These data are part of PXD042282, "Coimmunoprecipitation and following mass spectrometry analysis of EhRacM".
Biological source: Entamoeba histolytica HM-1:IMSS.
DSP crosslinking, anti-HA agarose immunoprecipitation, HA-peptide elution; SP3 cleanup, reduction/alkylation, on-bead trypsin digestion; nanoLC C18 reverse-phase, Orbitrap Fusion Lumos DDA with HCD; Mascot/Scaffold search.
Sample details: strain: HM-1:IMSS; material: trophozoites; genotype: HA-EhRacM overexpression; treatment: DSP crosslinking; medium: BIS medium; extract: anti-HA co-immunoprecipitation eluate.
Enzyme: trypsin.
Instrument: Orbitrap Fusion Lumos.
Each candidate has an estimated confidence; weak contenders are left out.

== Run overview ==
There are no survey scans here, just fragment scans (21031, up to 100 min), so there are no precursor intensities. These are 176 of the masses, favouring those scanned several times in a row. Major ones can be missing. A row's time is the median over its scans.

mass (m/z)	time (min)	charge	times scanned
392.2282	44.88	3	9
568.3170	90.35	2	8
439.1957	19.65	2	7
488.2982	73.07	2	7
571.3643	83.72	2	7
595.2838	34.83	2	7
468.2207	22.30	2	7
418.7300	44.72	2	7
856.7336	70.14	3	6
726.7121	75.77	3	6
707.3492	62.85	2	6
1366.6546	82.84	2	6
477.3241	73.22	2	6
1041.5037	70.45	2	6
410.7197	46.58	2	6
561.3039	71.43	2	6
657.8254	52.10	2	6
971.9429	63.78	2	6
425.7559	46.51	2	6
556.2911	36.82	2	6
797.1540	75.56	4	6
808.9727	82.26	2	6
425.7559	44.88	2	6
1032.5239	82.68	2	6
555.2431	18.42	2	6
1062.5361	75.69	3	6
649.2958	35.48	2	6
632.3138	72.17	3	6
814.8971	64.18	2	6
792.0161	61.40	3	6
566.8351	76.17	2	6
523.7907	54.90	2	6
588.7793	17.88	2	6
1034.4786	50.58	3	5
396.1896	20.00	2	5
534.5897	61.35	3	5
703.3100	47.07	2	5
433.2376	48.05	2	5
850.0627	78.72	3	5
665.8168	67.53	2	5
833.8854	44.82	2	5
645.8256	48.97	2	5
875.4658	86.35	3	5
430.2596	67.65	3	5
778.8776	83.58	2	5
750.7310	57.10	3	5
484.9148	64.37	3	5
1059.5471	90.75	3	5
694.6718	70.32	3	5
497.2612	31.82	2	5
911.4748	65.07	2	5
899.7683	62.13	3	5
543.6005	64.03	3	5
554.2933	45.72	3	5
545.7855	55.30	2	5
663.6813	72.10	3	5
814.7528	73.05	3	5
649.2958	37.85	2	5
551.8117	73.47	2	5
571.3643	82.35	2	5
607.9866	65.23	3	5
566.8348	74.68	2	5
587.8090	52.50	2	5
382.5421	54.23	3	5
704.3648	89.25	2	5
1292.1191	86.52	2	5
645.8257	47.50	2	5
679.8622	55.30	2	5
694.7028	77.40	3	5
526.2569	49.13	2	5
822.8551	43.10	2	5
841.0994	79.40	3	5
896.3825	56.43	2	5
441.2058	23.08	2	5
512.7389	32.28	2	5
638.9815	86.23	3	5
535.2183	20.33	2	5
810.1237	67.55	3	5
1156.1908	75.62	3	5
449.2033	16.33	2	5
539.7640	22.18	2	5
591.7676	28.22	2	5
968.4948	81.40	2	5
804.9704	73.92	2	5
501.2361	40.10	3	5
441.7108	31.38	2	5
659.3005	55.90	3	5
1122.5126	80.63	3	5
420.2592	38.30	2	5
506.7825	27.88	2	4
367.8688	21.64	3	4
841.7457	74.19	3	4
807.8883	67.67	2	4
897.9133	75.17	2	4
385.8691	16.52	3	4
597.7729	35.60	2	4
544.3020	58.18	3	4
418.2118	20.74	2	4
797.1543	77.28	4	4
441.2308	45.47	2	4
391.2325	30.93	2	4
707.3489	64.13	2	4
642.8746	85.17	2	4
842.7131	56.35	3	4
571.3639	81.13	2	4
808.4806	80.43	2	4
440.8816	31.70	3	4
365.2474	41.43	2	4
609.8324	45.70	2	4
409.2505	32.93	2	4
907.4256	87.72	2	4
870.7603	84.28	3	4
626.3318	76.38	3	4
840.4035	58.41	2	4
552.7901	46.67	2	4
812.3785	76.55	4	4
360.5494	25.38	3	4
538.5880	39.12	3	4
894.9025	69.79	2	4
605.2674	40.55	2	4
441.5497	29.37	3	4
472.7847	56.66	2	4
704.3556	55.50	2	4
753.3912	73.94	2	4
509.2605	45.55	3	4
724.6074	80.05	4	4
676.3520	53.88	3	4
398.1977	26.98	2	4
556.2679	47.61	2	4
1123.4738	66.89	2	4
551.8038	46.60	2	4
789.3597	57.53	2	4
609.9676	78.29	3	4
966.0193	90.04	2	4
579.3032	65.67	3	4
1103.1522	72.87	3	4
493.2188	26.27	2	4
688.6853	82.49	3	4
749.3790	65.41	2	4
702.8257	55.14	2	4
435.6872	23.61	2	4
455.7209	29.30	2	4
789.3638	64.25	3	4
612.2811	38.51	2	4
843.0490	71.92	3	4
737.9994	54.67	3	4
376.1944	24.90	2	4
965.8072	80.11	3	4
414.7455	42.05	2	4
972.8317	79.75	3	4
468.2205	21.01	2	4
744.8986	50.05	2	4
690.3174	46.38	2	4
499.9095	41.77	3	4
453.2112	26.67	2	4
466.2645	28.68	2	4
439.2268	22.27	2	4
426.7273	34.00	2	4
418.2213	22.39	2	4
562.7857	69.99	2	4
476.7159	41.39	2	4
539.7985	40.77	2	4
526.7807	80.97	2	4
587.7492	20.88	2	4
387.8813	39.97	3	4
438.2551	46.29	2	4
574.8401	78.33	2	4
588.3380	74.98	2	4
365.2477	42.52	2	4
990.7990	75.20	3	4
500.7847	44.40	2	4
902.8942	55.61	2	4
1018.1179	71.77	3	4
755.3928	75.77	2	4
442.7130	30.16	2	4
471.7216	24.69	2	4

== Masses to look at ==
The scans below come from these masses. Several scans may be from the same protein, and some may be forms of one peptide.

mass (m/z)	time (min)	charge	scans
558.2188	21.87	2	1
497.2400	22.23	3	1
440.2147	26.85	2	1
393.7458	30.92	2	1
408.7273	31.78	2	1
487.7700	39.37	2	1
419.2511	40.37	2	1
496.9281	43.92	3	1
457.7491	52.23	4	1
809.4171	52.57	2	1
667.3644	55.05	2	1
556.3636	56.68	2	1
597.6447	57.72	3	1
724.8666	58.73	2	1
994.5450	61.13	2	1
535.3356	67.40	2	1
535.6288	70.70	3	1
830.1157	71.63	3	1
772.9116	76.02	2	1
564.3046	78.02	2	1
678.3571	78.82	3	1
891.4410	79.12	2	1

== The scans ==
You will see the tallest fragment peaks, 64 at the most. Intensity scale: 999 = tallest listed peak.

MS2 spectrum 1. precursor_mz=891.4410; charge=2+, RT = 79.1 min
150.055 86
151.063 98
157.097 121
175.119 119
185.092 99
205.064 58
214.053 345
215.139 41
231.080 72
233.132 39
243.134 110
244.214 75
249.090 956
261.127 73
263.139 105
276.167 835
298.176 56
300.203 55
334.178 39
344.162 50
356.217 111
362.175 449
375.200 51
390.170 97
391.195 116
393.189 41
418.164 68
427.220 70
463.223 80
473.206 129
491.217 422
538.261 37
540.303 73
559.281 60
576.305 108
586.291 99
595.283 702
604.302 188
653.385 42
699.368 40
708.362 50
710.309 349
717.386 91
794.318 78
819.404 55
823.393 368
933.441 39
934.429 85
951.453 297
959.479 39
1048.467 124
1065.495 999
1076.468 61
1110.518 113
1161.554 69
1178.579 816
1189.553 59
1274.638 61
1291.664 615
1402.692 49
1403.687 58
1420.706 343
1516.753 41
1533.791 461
Match: TM(+15.99)LELLNQLDGFDTR (prob. 99%)
Protein: 26S protease regulatory subunit, putative (EHI_180350, C4M285)
Fragment assignments:
mz,ion
175.119,y1
185.092,b2-CH4SO
215.139,internal LE-CO
231.080,b2-H2O
233.132,internal M(+15.99)L-CO
243.134,internal LE
249.090,b2
261.127,internal M(+15.99)L
276.167,y2
298.176,b3-CH4SO
334.178,a3
344.162,b3-H2O
356.217,internal LEL
362.175,b3
390.170,internal M(+15.99)LE
391.195,y3
427.220,b4-CH4SO
463.223,a4
473.206,b4-H2O
491.217,b4
538.261,y4
540.303,b5-CH4SO
576.305,a5
586.291,b5-H2O
595.283,y5
604.302,b5
653.385,b6-CH4SO
699.368,b6-H2O
710.309,y6
717.386,b6
823.393,y7
933.441,y8-H2O
934.429,y8-NH3
951.453,y8
959.479,b8
1048.467,y9-NH3
1065.495,y9
1161.554,y10-NH3
1178.579,y10
1274.638,y11-NH3
1291.664,y11
1402.692,y12-H2O
1403.687,y12-NH3
1420.706,y12
1516.753,y13-NH3
1533.791,y13

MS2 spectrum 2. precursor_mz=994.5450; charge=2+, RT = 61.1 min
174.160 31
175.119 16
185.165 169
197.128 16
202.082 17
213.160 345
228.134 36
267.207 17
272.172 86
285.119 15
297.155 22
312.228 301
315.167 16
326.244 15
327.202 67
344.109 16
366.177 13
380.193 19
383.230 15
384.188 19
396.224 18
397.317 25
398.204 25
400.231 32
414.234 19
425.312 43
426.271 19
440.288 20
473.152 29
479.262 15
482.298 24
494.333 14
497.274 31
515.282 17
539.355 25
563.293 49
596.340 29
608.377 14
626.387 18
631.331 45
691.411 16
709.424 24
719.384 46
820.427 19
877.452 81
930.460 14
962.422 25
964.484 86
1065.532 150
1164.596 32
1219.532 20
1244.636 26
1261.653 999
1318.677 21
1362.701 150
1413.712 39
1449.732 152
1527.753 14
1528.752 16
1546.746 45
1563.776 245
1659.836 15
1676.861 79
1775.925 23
Match: VIVINSTPVTSGTGVYQPR (prob. 99%)
Protein: SEC-24 protein, putative (EHI_148630, A0A8U0WPP6)
Fragment assignments:
mz,ion
175.119,y1
185.165,a2
197.128,internal PV
202.082,internal NS
213.160,b2
228.134,internal IN
272.172,y2
297.155,internal INS-H2O
312.228,b3
315.167,internal INS
326.244,internal IVI
327.202,internal VIN
397.317,a4
400.231,y3
414.234,internal VINS
425.312,b4
440.288,internal IVIN
539.355,b5
563.293,y4
608.377,b6-H2O
626.387,b6
631.331,y12^2+
709.424,b7-H2O
719.384,y6
820.427,y7
877.452,y8
964.484,y9
1065.532,y10
1164.596,y11
1244.636,y12-NH3
1261.653,y12
1362.701,y13
1449.732,y14
1546.746,y15-NH3
1563.776,y15
1659.836,y16-NH3
1676.861,y16
1775.925,y17

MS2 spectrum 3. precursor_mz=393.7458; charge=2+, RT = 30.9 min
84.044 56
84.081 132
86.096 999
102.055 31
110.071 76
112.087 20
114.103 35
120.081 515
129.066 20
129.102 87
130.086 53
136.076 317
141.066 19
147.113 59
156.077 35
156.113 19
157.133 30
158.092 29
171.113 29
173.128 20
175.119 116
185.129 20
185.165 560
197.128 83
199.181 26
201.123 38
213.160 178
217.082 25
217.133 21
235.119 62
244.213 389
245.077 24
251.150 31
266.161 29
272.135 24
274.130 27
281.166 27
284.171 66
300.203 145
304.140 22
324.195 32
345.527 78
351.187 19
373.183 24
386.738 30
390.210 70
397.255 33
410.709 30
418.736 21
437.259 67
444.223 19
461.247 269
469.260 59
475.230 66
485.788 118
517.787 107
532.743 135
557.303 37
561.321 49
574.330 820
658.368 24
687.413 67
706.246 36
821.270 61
Match: VIIATNR (prob. 99%)
Protein: 26S protease regulatory subunit, putative (EHI_180350, C4M285)
Fragment assignments:
mz,ion
86.096,imm(L/I)
112.087,imm(R-NH3)
157.133,internal IA-CO
158.092,y1-NH3
175.119,y1
185.129,internal IA
185.165,a2
213.160,b2
272.135,y2-NH3
373.183,y3-NH3
390.210,y3
444.223,y4-NH3
461.247,y4
557.303,y5-NH3
574.330,y5
687.413,y6

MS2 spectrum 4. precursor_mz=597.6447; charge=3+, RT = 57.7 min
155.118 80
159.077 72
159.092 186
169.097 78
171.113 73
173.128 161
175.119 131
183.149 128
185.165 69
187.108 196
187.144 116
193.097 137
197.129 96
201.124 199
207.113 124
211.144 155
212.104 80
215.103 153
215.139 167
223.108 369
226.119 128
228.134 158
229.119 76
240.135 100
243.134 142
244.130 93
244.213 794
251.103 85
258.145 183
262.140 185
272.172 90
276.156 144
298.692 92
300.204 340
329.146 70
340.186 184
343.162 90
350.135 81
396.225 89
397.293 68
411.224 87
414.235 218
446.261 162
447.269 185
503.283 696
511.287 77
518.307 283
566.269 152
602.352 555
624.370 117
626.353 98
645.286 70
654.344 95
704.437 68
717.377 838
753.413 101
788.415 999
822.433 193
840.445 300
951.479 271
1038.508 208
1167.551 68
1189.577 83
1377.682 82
Match: VDKAPLESYADVGGLEK (prob. 99%)
Protein: 26S protease regulatory subunit, putative (EHI_180350, C4M285)
Fragment assignments:
mz,ion
169.097,internal AP
171.113,internal GL
183.149,internal PL-CO
187.108,a2
211.144,internal PL
215.103,b2
215.139,internal LE-CO
223.108,internal SY-CO
228.134,internal GGL
243.134,internal LE
244.130,internal DK
251.103,internal SY
258.145,y2-H2O
276.156,y2
329.146,internal DVGG
340.186,internal PLE
343.162,internal ADVG
350.135,internal YAD
396.225,b4-H2O
411.224,internal APLE
414.235,b4
446.261,y4
503.283,y5
511.287,b5
602.352,y6
624.370,b6
717.377,y7
753.413,b7
788.415,y8
822.433,b8-H2O
840.445,b8
951.479,y9
1038.508,y10
1167.551,y11
1189.577,b11
1377.682,y13

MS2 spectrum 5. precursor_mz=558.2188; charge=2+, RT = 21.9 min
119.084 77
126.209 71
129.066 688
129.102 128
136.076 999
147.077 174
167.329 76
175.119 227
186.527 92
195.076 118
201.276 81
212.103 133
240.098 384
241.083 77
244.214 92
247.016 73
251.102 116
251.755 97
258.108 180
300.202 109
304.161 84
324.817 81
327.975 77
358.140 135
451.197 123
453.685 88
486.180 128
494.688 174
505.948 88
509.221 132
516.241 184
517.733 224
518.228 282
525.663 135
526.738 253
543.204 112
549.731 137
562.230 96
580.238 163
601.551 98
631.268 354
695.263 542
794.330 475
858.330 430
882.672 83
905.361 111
Match: EQYDEM(+15.99)ER (prob. 99%)
Protein: SAC3/GANP/THP3 conserved domain-containing protein (EHI_143080, C4MAJ1)
Fragment assignments:
mz,ion
136.076,imm(Y)
175.119,y1
240.098,b2-H2O
241.083,b2-NH3
258.108,b2
304.161,y2
451.197,y3
516.241,y4-CH4SO
562.230,y4-H2O
580.238,y4
631.268,y5-CH4SO
695.263,y5
794.330,y6-CH4SO
858.330,y6

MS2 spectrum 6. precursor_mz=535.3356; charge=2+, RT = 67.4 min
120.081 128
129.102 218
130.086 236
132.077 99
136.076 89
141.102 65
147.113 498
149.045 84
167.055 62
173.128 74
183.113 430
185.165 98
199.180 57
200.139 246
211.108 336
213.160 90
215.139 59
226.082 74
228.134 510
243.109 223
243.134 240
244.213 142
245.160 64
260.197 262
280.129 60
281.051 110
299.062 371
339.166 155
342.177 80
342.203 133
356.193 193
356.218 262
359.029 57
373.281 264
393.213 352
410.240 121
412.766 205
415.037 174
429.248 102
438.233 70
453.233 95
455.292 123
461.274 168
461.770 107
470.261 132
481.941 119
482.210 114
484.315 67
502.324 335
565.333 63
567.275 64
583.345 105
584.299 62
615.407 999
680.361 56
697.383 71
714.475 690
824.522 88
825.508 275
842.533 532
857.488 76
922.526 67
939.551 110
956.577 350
Match: LNQVLELIK (prob. 99%)
Protein: SEC-24 protein, putative (EHI_148630, A0A8U0WPP6)
Fragment assignments:
mz,ion
129.102,y1-H2O
130.086,y1-NH3
147.113,y1
185.165,internal VL-CO
200.139,a2
211.108,b2-NH3
213.160,internal VL
215.139,internal LE-CO
228.134,b2
243.109,internal NQ
243.134,internal LE
260.197,y2
339.166,b3-NH3
342.177,internal NQV
342.203,internal VLE
356.193,b3
356.218,internal LEL
373.281,y3
412.766,y7-H2O^2+
438.233,b4-NH3
470.261,internal QVLE
484.315,y4-H2O
502.324,y4
615.407,y5
680.361,b6-NH3
697.383,b6
714.475,y6
824.522,y7-H2O
825.508,y7-NH3
842.533,y7
939.551,y8-NH3
956.577,y8

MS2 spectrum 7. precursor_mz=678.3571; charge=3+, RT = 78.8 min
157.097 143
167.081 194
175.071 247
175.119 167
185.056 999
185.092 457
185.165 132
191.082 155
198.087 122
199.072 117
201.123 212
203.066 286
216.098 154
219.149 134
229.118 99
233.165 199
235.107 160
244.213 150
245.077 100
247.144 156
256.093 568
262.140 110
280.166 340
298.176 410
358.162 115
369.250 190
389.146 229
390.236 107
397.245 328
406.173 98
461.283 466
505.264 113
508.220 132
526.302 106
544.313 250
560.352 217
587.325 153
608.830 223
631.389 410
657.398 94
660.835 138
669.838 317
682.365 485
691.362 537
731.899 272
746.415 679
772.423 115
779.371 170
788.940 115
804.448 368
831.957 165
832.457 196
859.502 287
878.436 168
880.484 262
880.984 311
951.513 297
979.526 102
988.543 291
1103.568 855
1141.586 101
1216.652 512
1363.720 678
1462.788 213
Match: DSAPSIVFIDEIDAVGTKR (prob. 99%)
Protein: 26S protease regulatory subunit, putative (EHI_180350, C4M285)
Fragment assignments:
mz,ion
157.097,internal VG
167.081,internal PS-H2O
175.071,a2
175.119,y1
185.056,b2-H2O
185.092,internal PS
201.123,internal SI
203.066,b2
219.149,internal VF-CO
229.118,internal ID
245.077,internal DE
247.144,internal VF
256.093,b3-H2O
280.166,internal PSI-H2O
298.176,internal PSI
358.162,internal IDE
397.245,internal PSIV
461.283,y4
544.313,internal PSIVF
560.352,y5
587.325,y16^3+
608.830,y11^2+
631.389,y6
657.398,internal PSIVFI
682.365,y12^2+
731.899,y13^2+
746.415,y7
831.957,y15^2+
832.457,y15^2+ M+1
859.502,y8
880.484,y16^2+
880.984,y16^2+ M+1
988.543,y9
1103.568,y10
1216.652,y11
1363.720,y12
1462.788,y13

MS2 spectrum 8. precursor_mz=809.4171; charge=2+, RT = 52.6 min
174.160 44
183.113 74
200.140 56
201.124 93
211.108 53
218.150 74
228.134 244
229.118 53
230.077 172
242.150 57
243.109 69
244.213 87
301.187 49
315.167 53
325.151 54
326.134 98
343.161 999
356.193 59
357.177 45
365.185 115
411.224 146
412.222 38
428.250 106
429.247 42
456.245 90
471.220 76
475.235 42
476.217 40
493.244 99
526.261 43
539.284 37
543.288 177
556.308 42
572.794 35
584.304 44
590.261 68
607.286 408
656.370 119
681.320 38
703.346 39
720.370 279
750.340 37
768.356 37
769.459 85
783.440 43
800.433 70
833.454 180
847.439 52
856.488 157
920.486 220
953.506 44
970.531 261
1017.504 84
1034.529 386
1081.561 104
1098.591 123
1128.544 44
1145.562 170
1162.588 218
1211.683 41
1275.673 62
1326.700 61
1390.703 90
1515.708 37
Match: INDLQNSLINQM(+15.99)AK (prob. 99%)
Protein: SEC-24 protein, putative (EHI_148630, A0A8U0WPP6)
Fragment assignments:
mz,ion
200.140,a2
201.124,y2-NH3
211.108,b2-NH3
218.150,y2
228.134,b2
229.118,internal DL
230.077,internal ND
242.150,internal LQ
243.109,internal QN
301.187,y3-CH4SO
315.167,a3
325.151,b3-H2O
326.134,b3-NH3
343.161,b3
356.193,internal LQN
357.177,internal DLQ
365.185,y3
428.250,a4
429.247,y4-CH4SO
456.245,b4
471.220,internal NDLQ
475.235,y4-H2O
476.217,y4-NH3
493.244,y4
543.288,y5-CH4SO
556.308,a5
572.794,y10-H2O^2+
584.304,b5
590.261,y5-NH3
607.286,y5
656.370,y6-CH4SO
681.320,b6-NH3
703.346,y6-NH3
720.370,y6
768.356,b7-NH3
769.459,y7-CH4SO
833.454,y7
856.488,y8-CH4SO
920.486,y8
970.531,y9-CH4SO
1017.504,y9-NH3
1034.529,y9
1098.591,y10-CH4SO
1145.562,y10-NH3
1162.588,y10
1275.673,y11
1326.700,y12-CH4SO
1390.703,y12

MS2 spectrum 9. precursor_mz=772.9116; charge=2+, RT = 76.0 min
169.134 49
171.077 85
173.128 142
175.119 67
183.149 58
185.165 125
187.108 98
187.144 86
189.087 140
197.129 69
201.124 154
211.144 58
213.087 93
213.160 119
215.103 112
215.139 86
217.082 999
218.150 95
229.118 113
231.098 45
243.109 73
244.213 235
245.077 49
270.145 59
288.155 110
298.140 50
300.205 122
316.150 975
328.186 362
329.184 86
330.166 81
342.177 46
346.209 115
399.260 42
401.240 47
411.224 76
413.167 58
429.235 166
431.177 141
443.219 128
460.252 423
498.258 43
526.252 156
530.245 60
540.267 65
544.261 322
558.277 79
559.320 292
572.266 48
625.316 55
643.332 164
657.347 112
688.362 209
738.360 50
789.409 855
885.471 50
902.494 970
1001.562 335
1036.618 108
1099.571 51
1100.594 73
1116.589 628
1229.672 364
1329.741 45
Match: TDVLDVITEVNQAK (prob. 99%)
Protein: SAC3/GANP/THP3 conserved domain-containing protein (EHI_143080, C4MAJ1)
Fragment assignments:
mz,ion
185.165,internal VL-CO
187.108,internal DV-CO
187.144,internal IT-CO
189.087,a2
197.129,internal IT-H2O
201.124,y2-NH3
213.087,internal TE-H2O
213.160,internal VL
215.103,internal DV
215.139,internal IT
217.082,b2
218.150,y2
229.118,internal LD
231.098,internal TE
243.109,internal NQ
288.155,a3
298.140,b3-H2O
316.150,b3
328.186,internal DVL
329.184,y3-NH3
330.166,internal TEV
342.177,internal VNQ
346.209,y3
401.240,a4
411.224,b4-H2O
429.235,b4
460.252,y4
526.252,b5-H2O
544.261,b5
559.320,y5
625.316,b6-H2O
643.332,b6
688.362,y6
789.409,y7
885.471,y8-NH3
902.494,y8
1001.562,y9
1099.571,y10-NH3
1116.589,y10
1229.672,y11

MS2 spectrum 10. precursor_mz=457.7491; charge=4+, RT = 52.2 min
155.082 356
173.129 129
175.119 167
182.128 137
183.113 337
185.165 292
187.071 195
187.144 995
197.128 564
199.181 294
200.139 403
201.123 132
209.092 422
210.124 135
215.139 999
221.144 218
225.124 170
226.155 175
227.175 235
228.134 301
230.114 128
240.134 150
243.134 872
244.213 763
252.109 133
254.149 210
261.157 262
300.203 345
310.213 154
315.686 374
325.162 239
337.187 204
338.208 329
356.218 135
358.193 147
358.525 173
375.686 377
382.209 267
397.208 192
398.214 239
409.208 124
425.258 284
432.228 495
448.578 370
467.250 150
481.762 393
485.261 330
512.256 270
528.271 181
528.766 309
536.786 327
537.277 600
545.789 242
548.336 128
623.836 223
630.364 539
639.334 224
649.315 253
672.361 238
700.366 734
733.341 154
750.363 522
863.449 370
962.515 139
Match: ELLEPGVQVLTHNHNK (prob. 99%)
Protein: 26S protease regulatory subunit, putative (EHI_180350, C4M285)
Fragment assignments:
mz,ion
155.082,internal PG
199.181,internal LL-CO
200.139,internal VQ-CO
215.139,a2
225.124,b2-H2O
227.175,internal LL
228.134,internal VQ
243.134,b2
252.109,internal HN
254.149,internal PGV
261.157,y2
325.162,y5^2+
338.208,b3-H2O
356.218,b3
375.686,y6^2+
382.209,internal PGVQ
397.208,internal LEPG
398.214,y3
432.228,y7^2+
448.578,y12^3+
467.250,b4-H2O
481.762,y8^2+
485.261,b4
512.256,y4
536.786,y9-H2O^2+
537.277,y9-NH3^2+
545.789,y9^2+
623.836,y11^2+
639.334,b6
649.315,y5
672.361,y12^2+
733.341,y6-NH3
750.363,y6
863.449,y7
962.515,y8

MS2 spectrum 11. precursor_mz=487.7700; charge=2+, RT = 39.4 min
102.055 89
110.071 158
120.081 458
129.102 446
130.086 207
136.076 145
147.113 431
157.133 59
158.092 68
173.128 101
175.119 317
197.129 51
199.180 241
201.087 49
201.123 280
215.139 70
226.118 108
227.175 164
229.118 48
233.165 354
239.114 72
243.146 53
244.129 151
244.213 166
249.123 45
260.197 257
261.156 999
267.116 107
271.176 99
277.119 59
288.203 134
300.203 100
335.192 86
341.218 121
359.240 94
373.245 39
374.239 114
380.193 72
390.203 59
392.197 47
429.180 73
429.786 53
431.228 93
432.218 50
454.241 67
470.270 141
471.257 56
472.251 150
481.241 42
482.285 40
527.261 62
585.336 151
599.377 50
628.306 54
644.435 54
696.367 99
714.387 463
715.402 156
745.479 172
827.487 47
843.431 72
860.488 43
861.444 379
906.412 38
Match: IFEIHTSK (prob. 99%)
Protein: 26S protease regulatory subunit, putative (EHI_180350, C4M285)
Fragment assignments:
mz,ion
102.055,imm(E)
110.071,imm(H)
120.081,imm(F)
129.102,y1-H2O
130.086,y1-NH3
147.113,y1
233.165,a2
239.114,internal HT
243.146,b2-H2O
249.123,internal FE-CO
277.119,internal FE
335.192,y3
380.193,internal EIH
390.203,b3
431.228,y7^2+
454.241,y4-H2O
472.251,y4
481.241,internal EIHT
527.261,internal FEIH
585.336,y5
696.367,y6-H2O
843.431,y7-H2O
861.444,y7

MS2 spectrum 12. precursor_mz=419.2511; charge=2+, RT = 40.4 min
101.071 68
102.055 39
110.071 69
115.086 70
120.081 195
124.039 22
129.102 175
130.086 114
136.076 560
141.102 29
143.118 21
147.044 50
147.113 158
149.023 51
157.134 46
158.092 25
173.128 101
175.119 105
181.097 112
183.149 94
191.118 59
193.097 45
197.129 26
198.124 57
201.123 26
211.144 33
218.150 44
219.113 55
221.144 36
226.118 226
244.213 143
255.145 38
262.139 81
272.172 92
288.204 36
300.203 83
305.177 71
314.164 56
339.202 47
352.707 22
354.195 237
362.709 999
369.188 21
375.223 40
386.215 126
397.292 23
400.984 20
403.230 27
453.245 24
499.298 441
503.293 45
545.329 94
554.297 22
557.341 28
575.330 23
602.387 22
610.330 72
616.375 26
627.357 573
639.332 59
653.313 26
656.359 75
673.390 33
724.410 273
Match: LPQINPR (prob. 99%)
Protein: 26S protease regulatory subunit, putative (EHI_180350, C4M285)
Fragment assignments:
mz,ion
101.071,imm(Q)
158.092,y1-NH3
175.119,y1
183.149,a2
198.124,internal PQ-CO
211.144,b2
226.118,internal PQ
255.145,y2-NH3
272.172,y2
339.202,b3
354.195,y6-NH3^2+
362.709,y6^2+
369.188,y3-NH3
386.215,y3
453.245,internal PQIN
499.298,y4
610.330,y5-NH3
627.357,y5
724.410,y6

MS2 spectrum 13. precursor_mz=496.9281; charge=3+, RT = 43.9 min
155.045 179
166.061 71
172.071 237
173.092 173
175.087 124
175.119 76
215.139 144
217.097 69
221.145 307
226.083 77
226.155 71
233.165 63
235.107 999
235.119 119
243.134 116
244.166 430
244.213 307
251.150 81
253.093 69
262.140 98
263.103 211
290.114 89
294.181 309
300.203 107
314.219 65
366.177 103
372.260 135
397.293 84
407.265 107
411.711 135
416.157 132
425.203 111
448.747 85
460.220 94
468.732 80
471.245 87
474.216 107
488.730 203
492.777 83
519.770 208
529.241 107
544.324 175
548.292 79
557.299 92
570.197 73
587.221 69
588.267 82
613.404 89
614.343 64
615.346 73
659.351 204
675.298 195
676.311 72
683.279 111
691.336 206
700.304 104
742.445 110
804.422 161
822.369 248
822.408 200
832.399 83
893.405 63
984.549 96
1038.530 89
Match: DFIENQEQIKPK (prob. 99%)
Protein: 26S protease regulatory subunit, putative (EHI_180350, C4M285)
Fragment assignments:
mz,ion
226.155,y2-H2O
235.107,a2
244.166,y2
263.103,b2
372.260,y3
492.777,y8^2+
548.292,y9-H2O^2+
557.299,y9^2+
613.404,y5
742.445,y6
984.549,y8
Likely co-fragmented peptide: TAFSYYDK [z=2] - b2 173.092, y2 262.140, y3 425.203, y4 588.267, y5 675.298, y6 822.369, y7 893.405

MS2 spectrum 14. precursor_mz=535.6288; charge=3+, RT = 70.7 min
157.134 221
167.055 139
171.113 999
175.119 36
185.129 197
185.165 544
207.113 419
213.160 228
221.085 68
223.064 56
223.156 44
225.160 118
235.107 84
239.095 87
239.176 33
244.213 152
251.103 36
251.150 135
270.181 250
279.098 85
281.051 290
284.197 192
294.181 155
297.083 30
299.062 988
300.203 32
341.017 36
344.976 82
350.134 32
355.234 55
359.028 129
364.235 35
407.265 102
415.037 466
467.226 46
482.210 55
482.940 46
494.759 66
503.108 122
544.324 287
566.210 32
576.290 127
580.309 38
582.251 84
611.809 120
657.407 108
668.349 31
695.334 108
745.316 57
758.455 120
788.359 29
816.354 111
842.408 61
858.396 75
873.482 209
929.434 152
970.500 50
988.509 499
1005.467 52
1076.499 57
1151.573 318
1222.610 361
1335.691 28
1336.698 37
Match: VAVIAYDDTIHLFK (prob. 99%)
Protein: SEC-24 protein, putative (EHI_148630, A0A8U0WPP6)
Fragment assignments:
mz,ion
171.113,b2
270.181,b3
284.197,internal AVI
294.181,y2
350.134,internal AYD
355.234,internal AVIA
364.235,internal IHL
407.265,y3
467.226,internal DTIH
494.759,y8^2+
544.324,y4
576.290,y9^2+
611.809,y10^2+
657.407,y5
668.349,y11^2+
758.455,y6
873.482,y7
970.500,y8-H2O
988.509,y8
1151.573,y9
1222.610,y10
1335.691,y11
1336.698,y11 M+1

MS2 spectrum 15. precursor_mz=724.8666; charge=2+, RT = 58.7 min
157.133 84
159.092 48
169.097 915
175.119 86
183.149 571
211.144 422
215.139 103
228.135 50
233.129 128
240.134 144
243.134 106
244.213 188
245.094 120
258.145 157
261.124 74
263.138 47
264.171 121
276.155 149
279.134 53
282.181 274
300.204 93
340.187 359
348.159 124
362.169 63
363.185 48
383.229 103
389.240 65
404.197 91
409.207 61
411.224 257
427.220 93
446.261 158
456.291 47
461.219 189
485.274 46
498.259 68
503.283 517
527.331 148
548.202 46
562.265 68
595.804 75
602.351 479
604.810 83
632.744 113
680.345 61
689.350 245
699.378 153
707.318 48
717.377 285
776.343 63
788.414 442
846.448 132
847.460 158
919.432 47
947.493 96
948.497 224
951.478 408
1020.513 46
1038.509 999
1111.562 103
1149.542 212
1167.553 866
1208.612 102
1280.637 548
Against scan 4, this peptide measures about 342.19 Da lighter. Recurring here: that scan's y4, y5, y6, y7, y8, y9, y10 and y11. Moved by the same mass: scan 4's b5 to 169.097 (b2 here), b6 to 282.181 (b3 here), b7 to 411.224 (b4 here), b8 to 498.259 (b5 here).
Match: APLESYADVGGLEK (prob. 99%)
Protein: 26S protease regulatory subunit, putative (EHI_180350, C4M285)
Fragment assignments:
mz,ion
169.097,b2
183.149,internal PL-CO
211.144,internal PL
215.139,internal LE-CO
228.135,internal GGL
243.134,internal LE
258.145,y2-H2O
264.171,b3-H2O
276.155,y2
282.181,b3
340.187,internal PLE
383.229,a4
389.240,y3
411.224,b4
427.220,internal PLES
446.261,y4
485.274,y5-H2O
498.259,b5
503.283,y5
602.351,y6
680.345,y13-H2O^2+
689.350,y13^2+
717.377,y7
788.414,y8
951.478,y9
1038.509,y10
1149.542,y11-H2O
1167.553,y11
1280.637,y12

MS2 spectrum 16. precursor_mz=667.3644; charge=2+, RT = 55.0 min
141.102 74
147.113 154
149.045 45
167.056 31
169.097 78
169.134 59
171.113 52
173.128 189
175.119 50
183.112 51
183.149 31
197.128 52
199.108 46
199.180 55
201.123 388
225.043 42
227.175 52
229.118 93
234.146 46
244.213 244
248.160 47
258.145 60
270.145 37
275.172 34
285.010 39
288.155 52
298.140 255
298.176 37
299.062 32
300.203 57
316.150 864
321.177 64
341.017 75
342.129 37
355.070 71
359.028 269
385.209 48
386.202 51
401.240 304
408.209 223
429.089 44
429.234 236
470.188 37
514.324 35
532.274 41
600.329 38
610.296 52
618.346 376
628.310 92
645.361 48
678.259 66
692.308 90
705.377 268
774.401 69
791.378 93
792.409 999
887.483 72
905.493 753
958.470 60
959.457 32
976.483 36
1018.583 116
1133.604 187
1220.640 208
Match: ISDIISSPISSSK (prob. 99%)
Protein: SEC-24 protein, putative (EHI_148630, A0A8U0WPP6)
Fragment assignments:
mz,ion
147.113,y1
173.128,a2
183.112,b2-H2O
199.180,internal II-CO
201.123,b2
227.175,internal II
229.118,internal DI
234.146,y2
288.155,a3
298.140,b3-H2O
298.176,internal SPI
316.150,b3
321.177,y3
385.209,internal ISSP
401.240,a4
408.209,y4
429.234,b4
600.329,y6-H2O
618.346,y6
705.377,y7
774.401,y8-H2O
792.409,y8
887.483,y9-H2O
905.493,y9
1018.583,y10
1133.604,y11
1220.640,y12

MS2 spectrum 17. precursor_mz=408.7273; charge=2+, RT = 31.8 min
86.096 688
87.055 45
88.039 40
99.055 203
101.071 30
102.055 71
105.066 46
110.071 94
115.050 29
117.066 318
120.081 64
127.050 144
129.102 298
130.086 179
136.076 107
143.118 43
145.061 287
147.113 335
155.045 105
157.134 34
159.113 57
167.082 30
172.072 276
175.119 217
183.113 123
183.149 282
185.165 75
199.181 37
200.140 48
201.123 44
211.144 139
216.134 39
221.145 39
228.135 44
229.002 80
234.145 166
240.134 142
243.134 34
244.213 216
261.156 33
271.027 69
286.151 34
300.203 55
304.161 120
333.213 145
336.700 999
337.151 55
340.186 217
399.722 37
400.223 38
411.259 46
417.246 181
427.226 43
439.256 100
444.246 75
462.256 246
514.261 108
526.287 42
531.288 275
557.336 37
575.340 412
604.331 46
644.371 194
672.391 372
Match: GSPLEVSK (prob. 99%)
Protein: 26S protease regulatory subunit, putative (EHI_180350, C4M285)
Fragment assignments:
mz,ion
86.096,imm(L/I)
102.055,imm(E)
117.066,a2
127.050,b2-H2O
129.102,y1-H2O
130.086,y1-NH3
145.061,b2
147.113,y1
183.149,internal PL-CO
211.144,internal PL
216.134,y2-H2O
234.145,y2
243.134,internal LE
333.213,y3
336.700,y6^2+
340.186,internal PLE
399.722,precursor-H2O^2+
400.223,precursor-H2O^2+ M+1
439.256,internal PLEV
444.246,y4-H2O
462.256,y4
526.287,internal PLEVS
575.340,y5
672.391,y6

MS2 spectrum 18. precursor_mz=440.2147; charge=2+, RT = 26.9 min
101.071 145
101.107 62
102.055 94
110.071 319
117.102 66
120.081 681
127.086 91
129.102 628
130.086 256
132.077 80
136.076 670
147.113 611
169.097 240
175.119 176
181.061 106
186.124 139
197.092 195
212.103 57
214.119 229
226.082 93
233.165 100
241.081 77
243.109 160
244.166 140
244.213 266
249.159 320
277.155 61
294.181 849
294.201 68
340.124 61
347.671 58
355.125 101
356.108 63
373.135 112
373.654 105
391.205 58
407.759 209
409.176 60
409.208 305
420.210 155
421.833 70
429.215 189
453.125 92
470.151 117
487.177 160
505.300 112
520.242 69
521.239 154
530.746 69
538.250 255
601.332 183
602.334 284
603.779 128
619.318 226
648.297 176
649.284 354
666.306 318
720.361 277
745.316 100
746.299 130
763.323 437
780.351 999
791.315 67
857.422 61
Match: VNQEDFK (prob. 99%)
Protein: 26S protease regulatory subunit, putative (EHI_180350, C4M285)
Fragment assignments:
mz,ion
101.071,imm(Q)
101.107,imm(K)
102.055,imm(E)
120.081,imm(F)
129.102,y1-H2O
130.086,y1-NH3
147.113,y1
186.124,a2
197.092,b2-NH3
214.119,b2
243.109,internal NQ
277.155,y2-NH3
294.181,y2
355.125,internal QED-H2O
373.135,internal QED
409.208,y3
487.177,internal NQED
520.242,y4-H2O
538.250,y4
648.297,y5-H2O
649.284,y5-NH3
666.306,y5
763.323,y6-NH3
780.351,y6

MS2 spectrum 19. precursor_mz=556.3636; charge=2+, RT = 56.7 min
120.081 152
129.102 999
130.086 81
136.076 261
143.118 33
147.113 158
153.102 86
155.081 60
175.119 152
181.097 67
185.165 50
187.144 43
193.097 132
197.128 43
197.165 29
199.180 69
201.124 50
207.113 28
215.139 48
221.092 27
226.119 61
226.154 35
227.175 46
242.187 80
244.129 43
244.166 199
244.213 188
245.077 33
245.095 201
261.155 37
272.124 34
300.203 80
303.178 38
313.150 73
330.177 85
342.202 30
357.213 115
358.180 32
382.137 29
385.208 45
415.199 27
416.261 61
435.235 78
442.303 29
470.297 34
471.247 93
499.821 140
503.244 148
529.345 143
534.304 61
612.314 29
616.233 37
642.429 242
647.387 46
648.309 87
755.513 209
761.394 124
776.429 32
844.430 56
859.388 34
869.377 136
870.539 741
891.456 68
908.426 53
Match: LKDILLIQR (prob. 99%)
Protein: 26S protease regulatory subunit, putative (EHI_180350, C4M285)
Fragment assignments:
mz,ion
175.119,y1
242.187,b2
303.178,y2
342.202,internal DIL
357.213,b3
416.261,y3
442.303,a4
470.297,b4
499.821,y8^2+
529.345,y4
642.429,y5
755.513,y6
870.539,y7

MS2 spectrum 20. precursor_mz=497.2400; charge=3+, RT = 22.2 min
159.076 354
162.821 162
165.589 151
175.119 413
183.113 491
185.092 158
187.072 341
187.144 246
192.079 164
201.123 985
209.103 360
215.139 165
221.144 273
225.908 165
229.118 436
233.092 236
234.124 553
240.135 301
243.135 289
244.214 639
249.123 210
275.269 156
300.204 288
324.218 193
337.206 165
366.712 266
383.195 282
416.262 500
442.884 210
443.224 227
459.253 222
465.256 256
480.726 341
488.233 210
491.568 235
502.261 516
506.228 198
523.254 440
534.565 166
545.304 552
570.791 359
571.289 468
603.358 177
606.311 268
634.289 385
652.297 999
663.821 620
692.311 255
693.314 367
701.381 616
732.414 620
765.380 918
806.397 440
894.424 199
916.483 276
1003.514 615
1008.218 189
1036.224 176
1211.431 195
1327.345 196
Match: YDAHSGGEKEIQR (prob. 99%)
Protein: 26S protease regulatory subunit, putative (EHI_180350, C4M285)
Fragment assignments:
mz,ion
175.119,y1
337.206,y5^2+
416.262,y3
442.884,y12^3+
491.568,precursor-NH3^3+
502.261,y9^2+
545.304,y4
570.791,y10^2+
571.289,y10^2+ M+1
606.311,y11^2+
663.821,y12^2+
916.483,y8
1003.514,y9

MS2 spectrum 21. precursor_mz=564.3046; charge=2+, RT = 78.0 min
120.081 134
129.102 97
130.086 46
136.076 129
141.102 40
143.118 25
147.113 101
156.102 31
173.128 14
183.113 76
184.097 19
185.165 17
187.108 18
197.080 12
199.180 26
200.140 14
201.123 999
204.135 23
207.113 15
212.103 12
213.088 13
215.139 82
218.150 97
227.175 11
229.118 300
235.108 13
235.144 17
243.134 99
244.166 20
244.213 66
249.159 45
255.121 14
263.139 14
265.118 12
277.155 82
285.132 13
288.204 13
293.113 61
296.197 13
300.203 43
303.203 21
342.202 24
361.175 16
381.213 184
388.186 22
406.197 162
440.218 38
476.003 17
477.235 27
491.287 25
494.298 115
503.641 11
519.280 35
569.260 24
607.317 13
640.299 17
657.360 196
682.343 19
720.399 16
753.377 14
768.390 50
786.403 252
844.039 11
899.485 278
Match: DLLEYLYAK (prob. 99%)
Protein: SAC3/GANP/THP3 conserved domain-containing protein (EHI_143080, C4MAJ1)
Fragment assignments:
mz,ion
129.102,y1-H2O
130.086,y1-NH3
136.076,imm(Y)
147.113,y1
199.180,internal LL-CO
200.140,y2-H2O
201.123,a2
207.113,internal YA-CO
215.139,internal LE-CO
218.150,y2
227.175,internal LL
229.118,b2
235.108,internal YA
243.134,internal LE
249.159,internal YL-CO
265.118,internal EY-CO
277.155,internal YL
293.113,internal EY
342.202,b3
381.213,y3
388.186,internal LEY-H2O
406.197,internal LEY
440.218,internal YLY
494.298,y4
519.280,internal LLEY
569.260,internal EYLY
657.360,y5
768.390,y6-H2O
786.403,y6
899.485,y7

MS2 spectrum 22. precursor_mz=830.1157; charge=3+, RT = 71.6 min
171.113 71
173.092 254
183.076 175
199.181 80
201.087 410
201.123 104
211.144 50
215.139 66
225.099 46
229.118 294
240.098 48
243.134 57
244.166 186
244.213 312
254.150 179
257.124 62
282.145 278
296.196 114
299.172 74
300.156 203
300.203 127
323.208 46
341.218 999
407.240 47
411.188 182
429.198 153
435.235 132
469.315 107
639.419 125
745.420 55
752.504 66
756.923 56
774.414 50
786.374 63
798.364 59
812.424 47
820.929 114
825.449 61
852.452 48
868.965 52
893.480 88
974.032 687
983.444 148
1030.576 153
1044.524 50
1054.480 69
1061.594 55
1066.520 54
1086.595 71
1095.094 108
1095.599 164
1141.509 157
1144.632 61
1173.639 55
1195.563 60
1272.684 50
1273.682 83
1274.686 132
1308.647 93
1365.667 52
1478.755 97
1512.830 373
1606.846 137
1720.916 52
Match: EAVELPLSHPELYEEIGIKPPK (prob. 99%)
Protein: 26S protease regulatory subunit, putative (EHI_180350, C4M285)
Fragment assignments:
mz,ion
171.113,y3^2+
173.092,a2
183.076,b2-H2O
201.087,b2
201.123,internal LS
211.144,internal LP
215.139,internal EL-CO
225.099,internal SH
229.118,internal VE
243.134,internal EL
244.166,y2
282.145,b3-H2O
300.156,b3
323.208,y3-H2O
341.218,y3
411.188,b4-H2O
429.198,b4
435.235,internal PLSH
469.315,y4
639.419,y6
752.504,y7
756.923,y13^2+
825.449,y14^2+
868.965,y15^2+
974.032,y17^2+
1030.576,y18^2+
1095.094,y19^2+
1095.599,y19^2+ M+1
1144.632,y20^2+
1478.755,b13
1512.830,y13

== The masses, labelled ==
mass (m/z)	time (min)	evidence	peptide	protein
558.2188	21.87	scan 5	EQYDEM(+15.99)ER	SAC3/GANP/THP3 conserved domain-containing protein (C4MAJ1)
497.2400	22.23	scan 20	YDAHSGGEKEIQR	26S protease regulatory subunit, putative (C4M285)
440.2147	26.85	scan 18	VNQEDFK	26S protease regulatory subunit, putative (C4M285)
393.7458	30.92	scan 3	VIIATNR	26S protease regulatory subunit, putative (C4M285)
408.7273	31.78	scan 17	GSPLEVSK	26S protease regulatory subunit, putative (C4M285)
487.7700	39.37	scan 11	IFEIHTSK	26S protease regulatory subunit, putative (C4M285)
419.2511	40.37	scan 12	LPQINPR	26S protease regulatory subunit, putative (C4M285)
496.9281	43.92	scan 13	DFIENQEQIKPK	26S protease regulatory subunit, putative (C4M285)
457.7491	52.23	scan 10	ELLEPGVQVLTHNHNK	26S protease regulatory subunit, putative (C4M285)
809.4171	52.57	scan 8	INDLQNSLINQM(+15.99)AK	SEC-24 protein, putative (A0A8U0WPP6)
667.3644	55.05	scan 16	ISDIISSPISSSK	SEC-24 protein, putative (A0A8U0WPP6)
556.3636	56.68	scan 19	LKDILLIQR	26S protease regulatory subunit, putative (C4M285)
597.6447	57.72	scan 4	VDKAPLESYADVGGLEK	26S protease regulatory subunit, putative (C4M285)
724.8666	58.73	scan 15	APLESYADVGGLEK	26S protease regulatory subunit, putative (C4M285)
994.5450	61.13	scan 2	VIVINSTPVTSGTGVYQPR	SEC-24 protein, putative (A0A8U0WPP6)
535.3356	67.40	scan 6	LNQVLELIK	SEC-24 protein, putative (A0A8U0WPP6)
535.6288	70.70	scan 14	VAVIAYDDTIHLFK	SEC-24 protein, putative (A0A8U0WPP6)
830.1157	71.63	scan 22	EAVELPLSHPELYEEIGIKPPK	26S protease regulatory subunit, putative (C4M285)
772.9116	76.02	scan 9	TDVLDVITEVNQAK	SAC3/GANP/THP3 conserved domain-containing protein (C4MAJ1)
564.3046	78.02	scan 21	DLLEYLYAK	SAC3/GANP/THP3 conserved domain-containing protein (C4MAJ1)
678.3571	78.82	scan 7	DSAPSIVFIDEIDAVGTKR	26S protease regulatory subunit, putative (C4M285)
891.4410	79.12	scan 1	TM(+15.99)LELLNQLDGFDTR	26S protease regulatory subunit, putative (C4M285)

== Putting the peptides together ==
- Scans 1, 3, 4, 7, 10, 11, 12, 13, 15, 17, 18, 19, 20 and 22: 14 peptides of 26S protease regulatory subunit, putative (EHI_180350, C4M285). These scans cover residues 19-25, 38-58, 74-81, 112-127, 146-162, 169-190, 246-292, 297-303, 334-341 and 384-390 of its 410 residues.
- Scans 2, 6, 8, 14 and 16: 5 peptides of SEC-24 protein, putative (EHI_148630, A0A8U0WPP6). These scans cover residues 165-178, 210-218, 246-264, 368-380 and 456-469 of its 647 residues.
- Scans 5, 9 and 21: 3 peptides of SAC3/GANP/THP3 conserved domain-containing protein (EHI_143080, C4MAJ1). These scans cover residues 26-39, 56-64 and 215-222 of its 394 residues.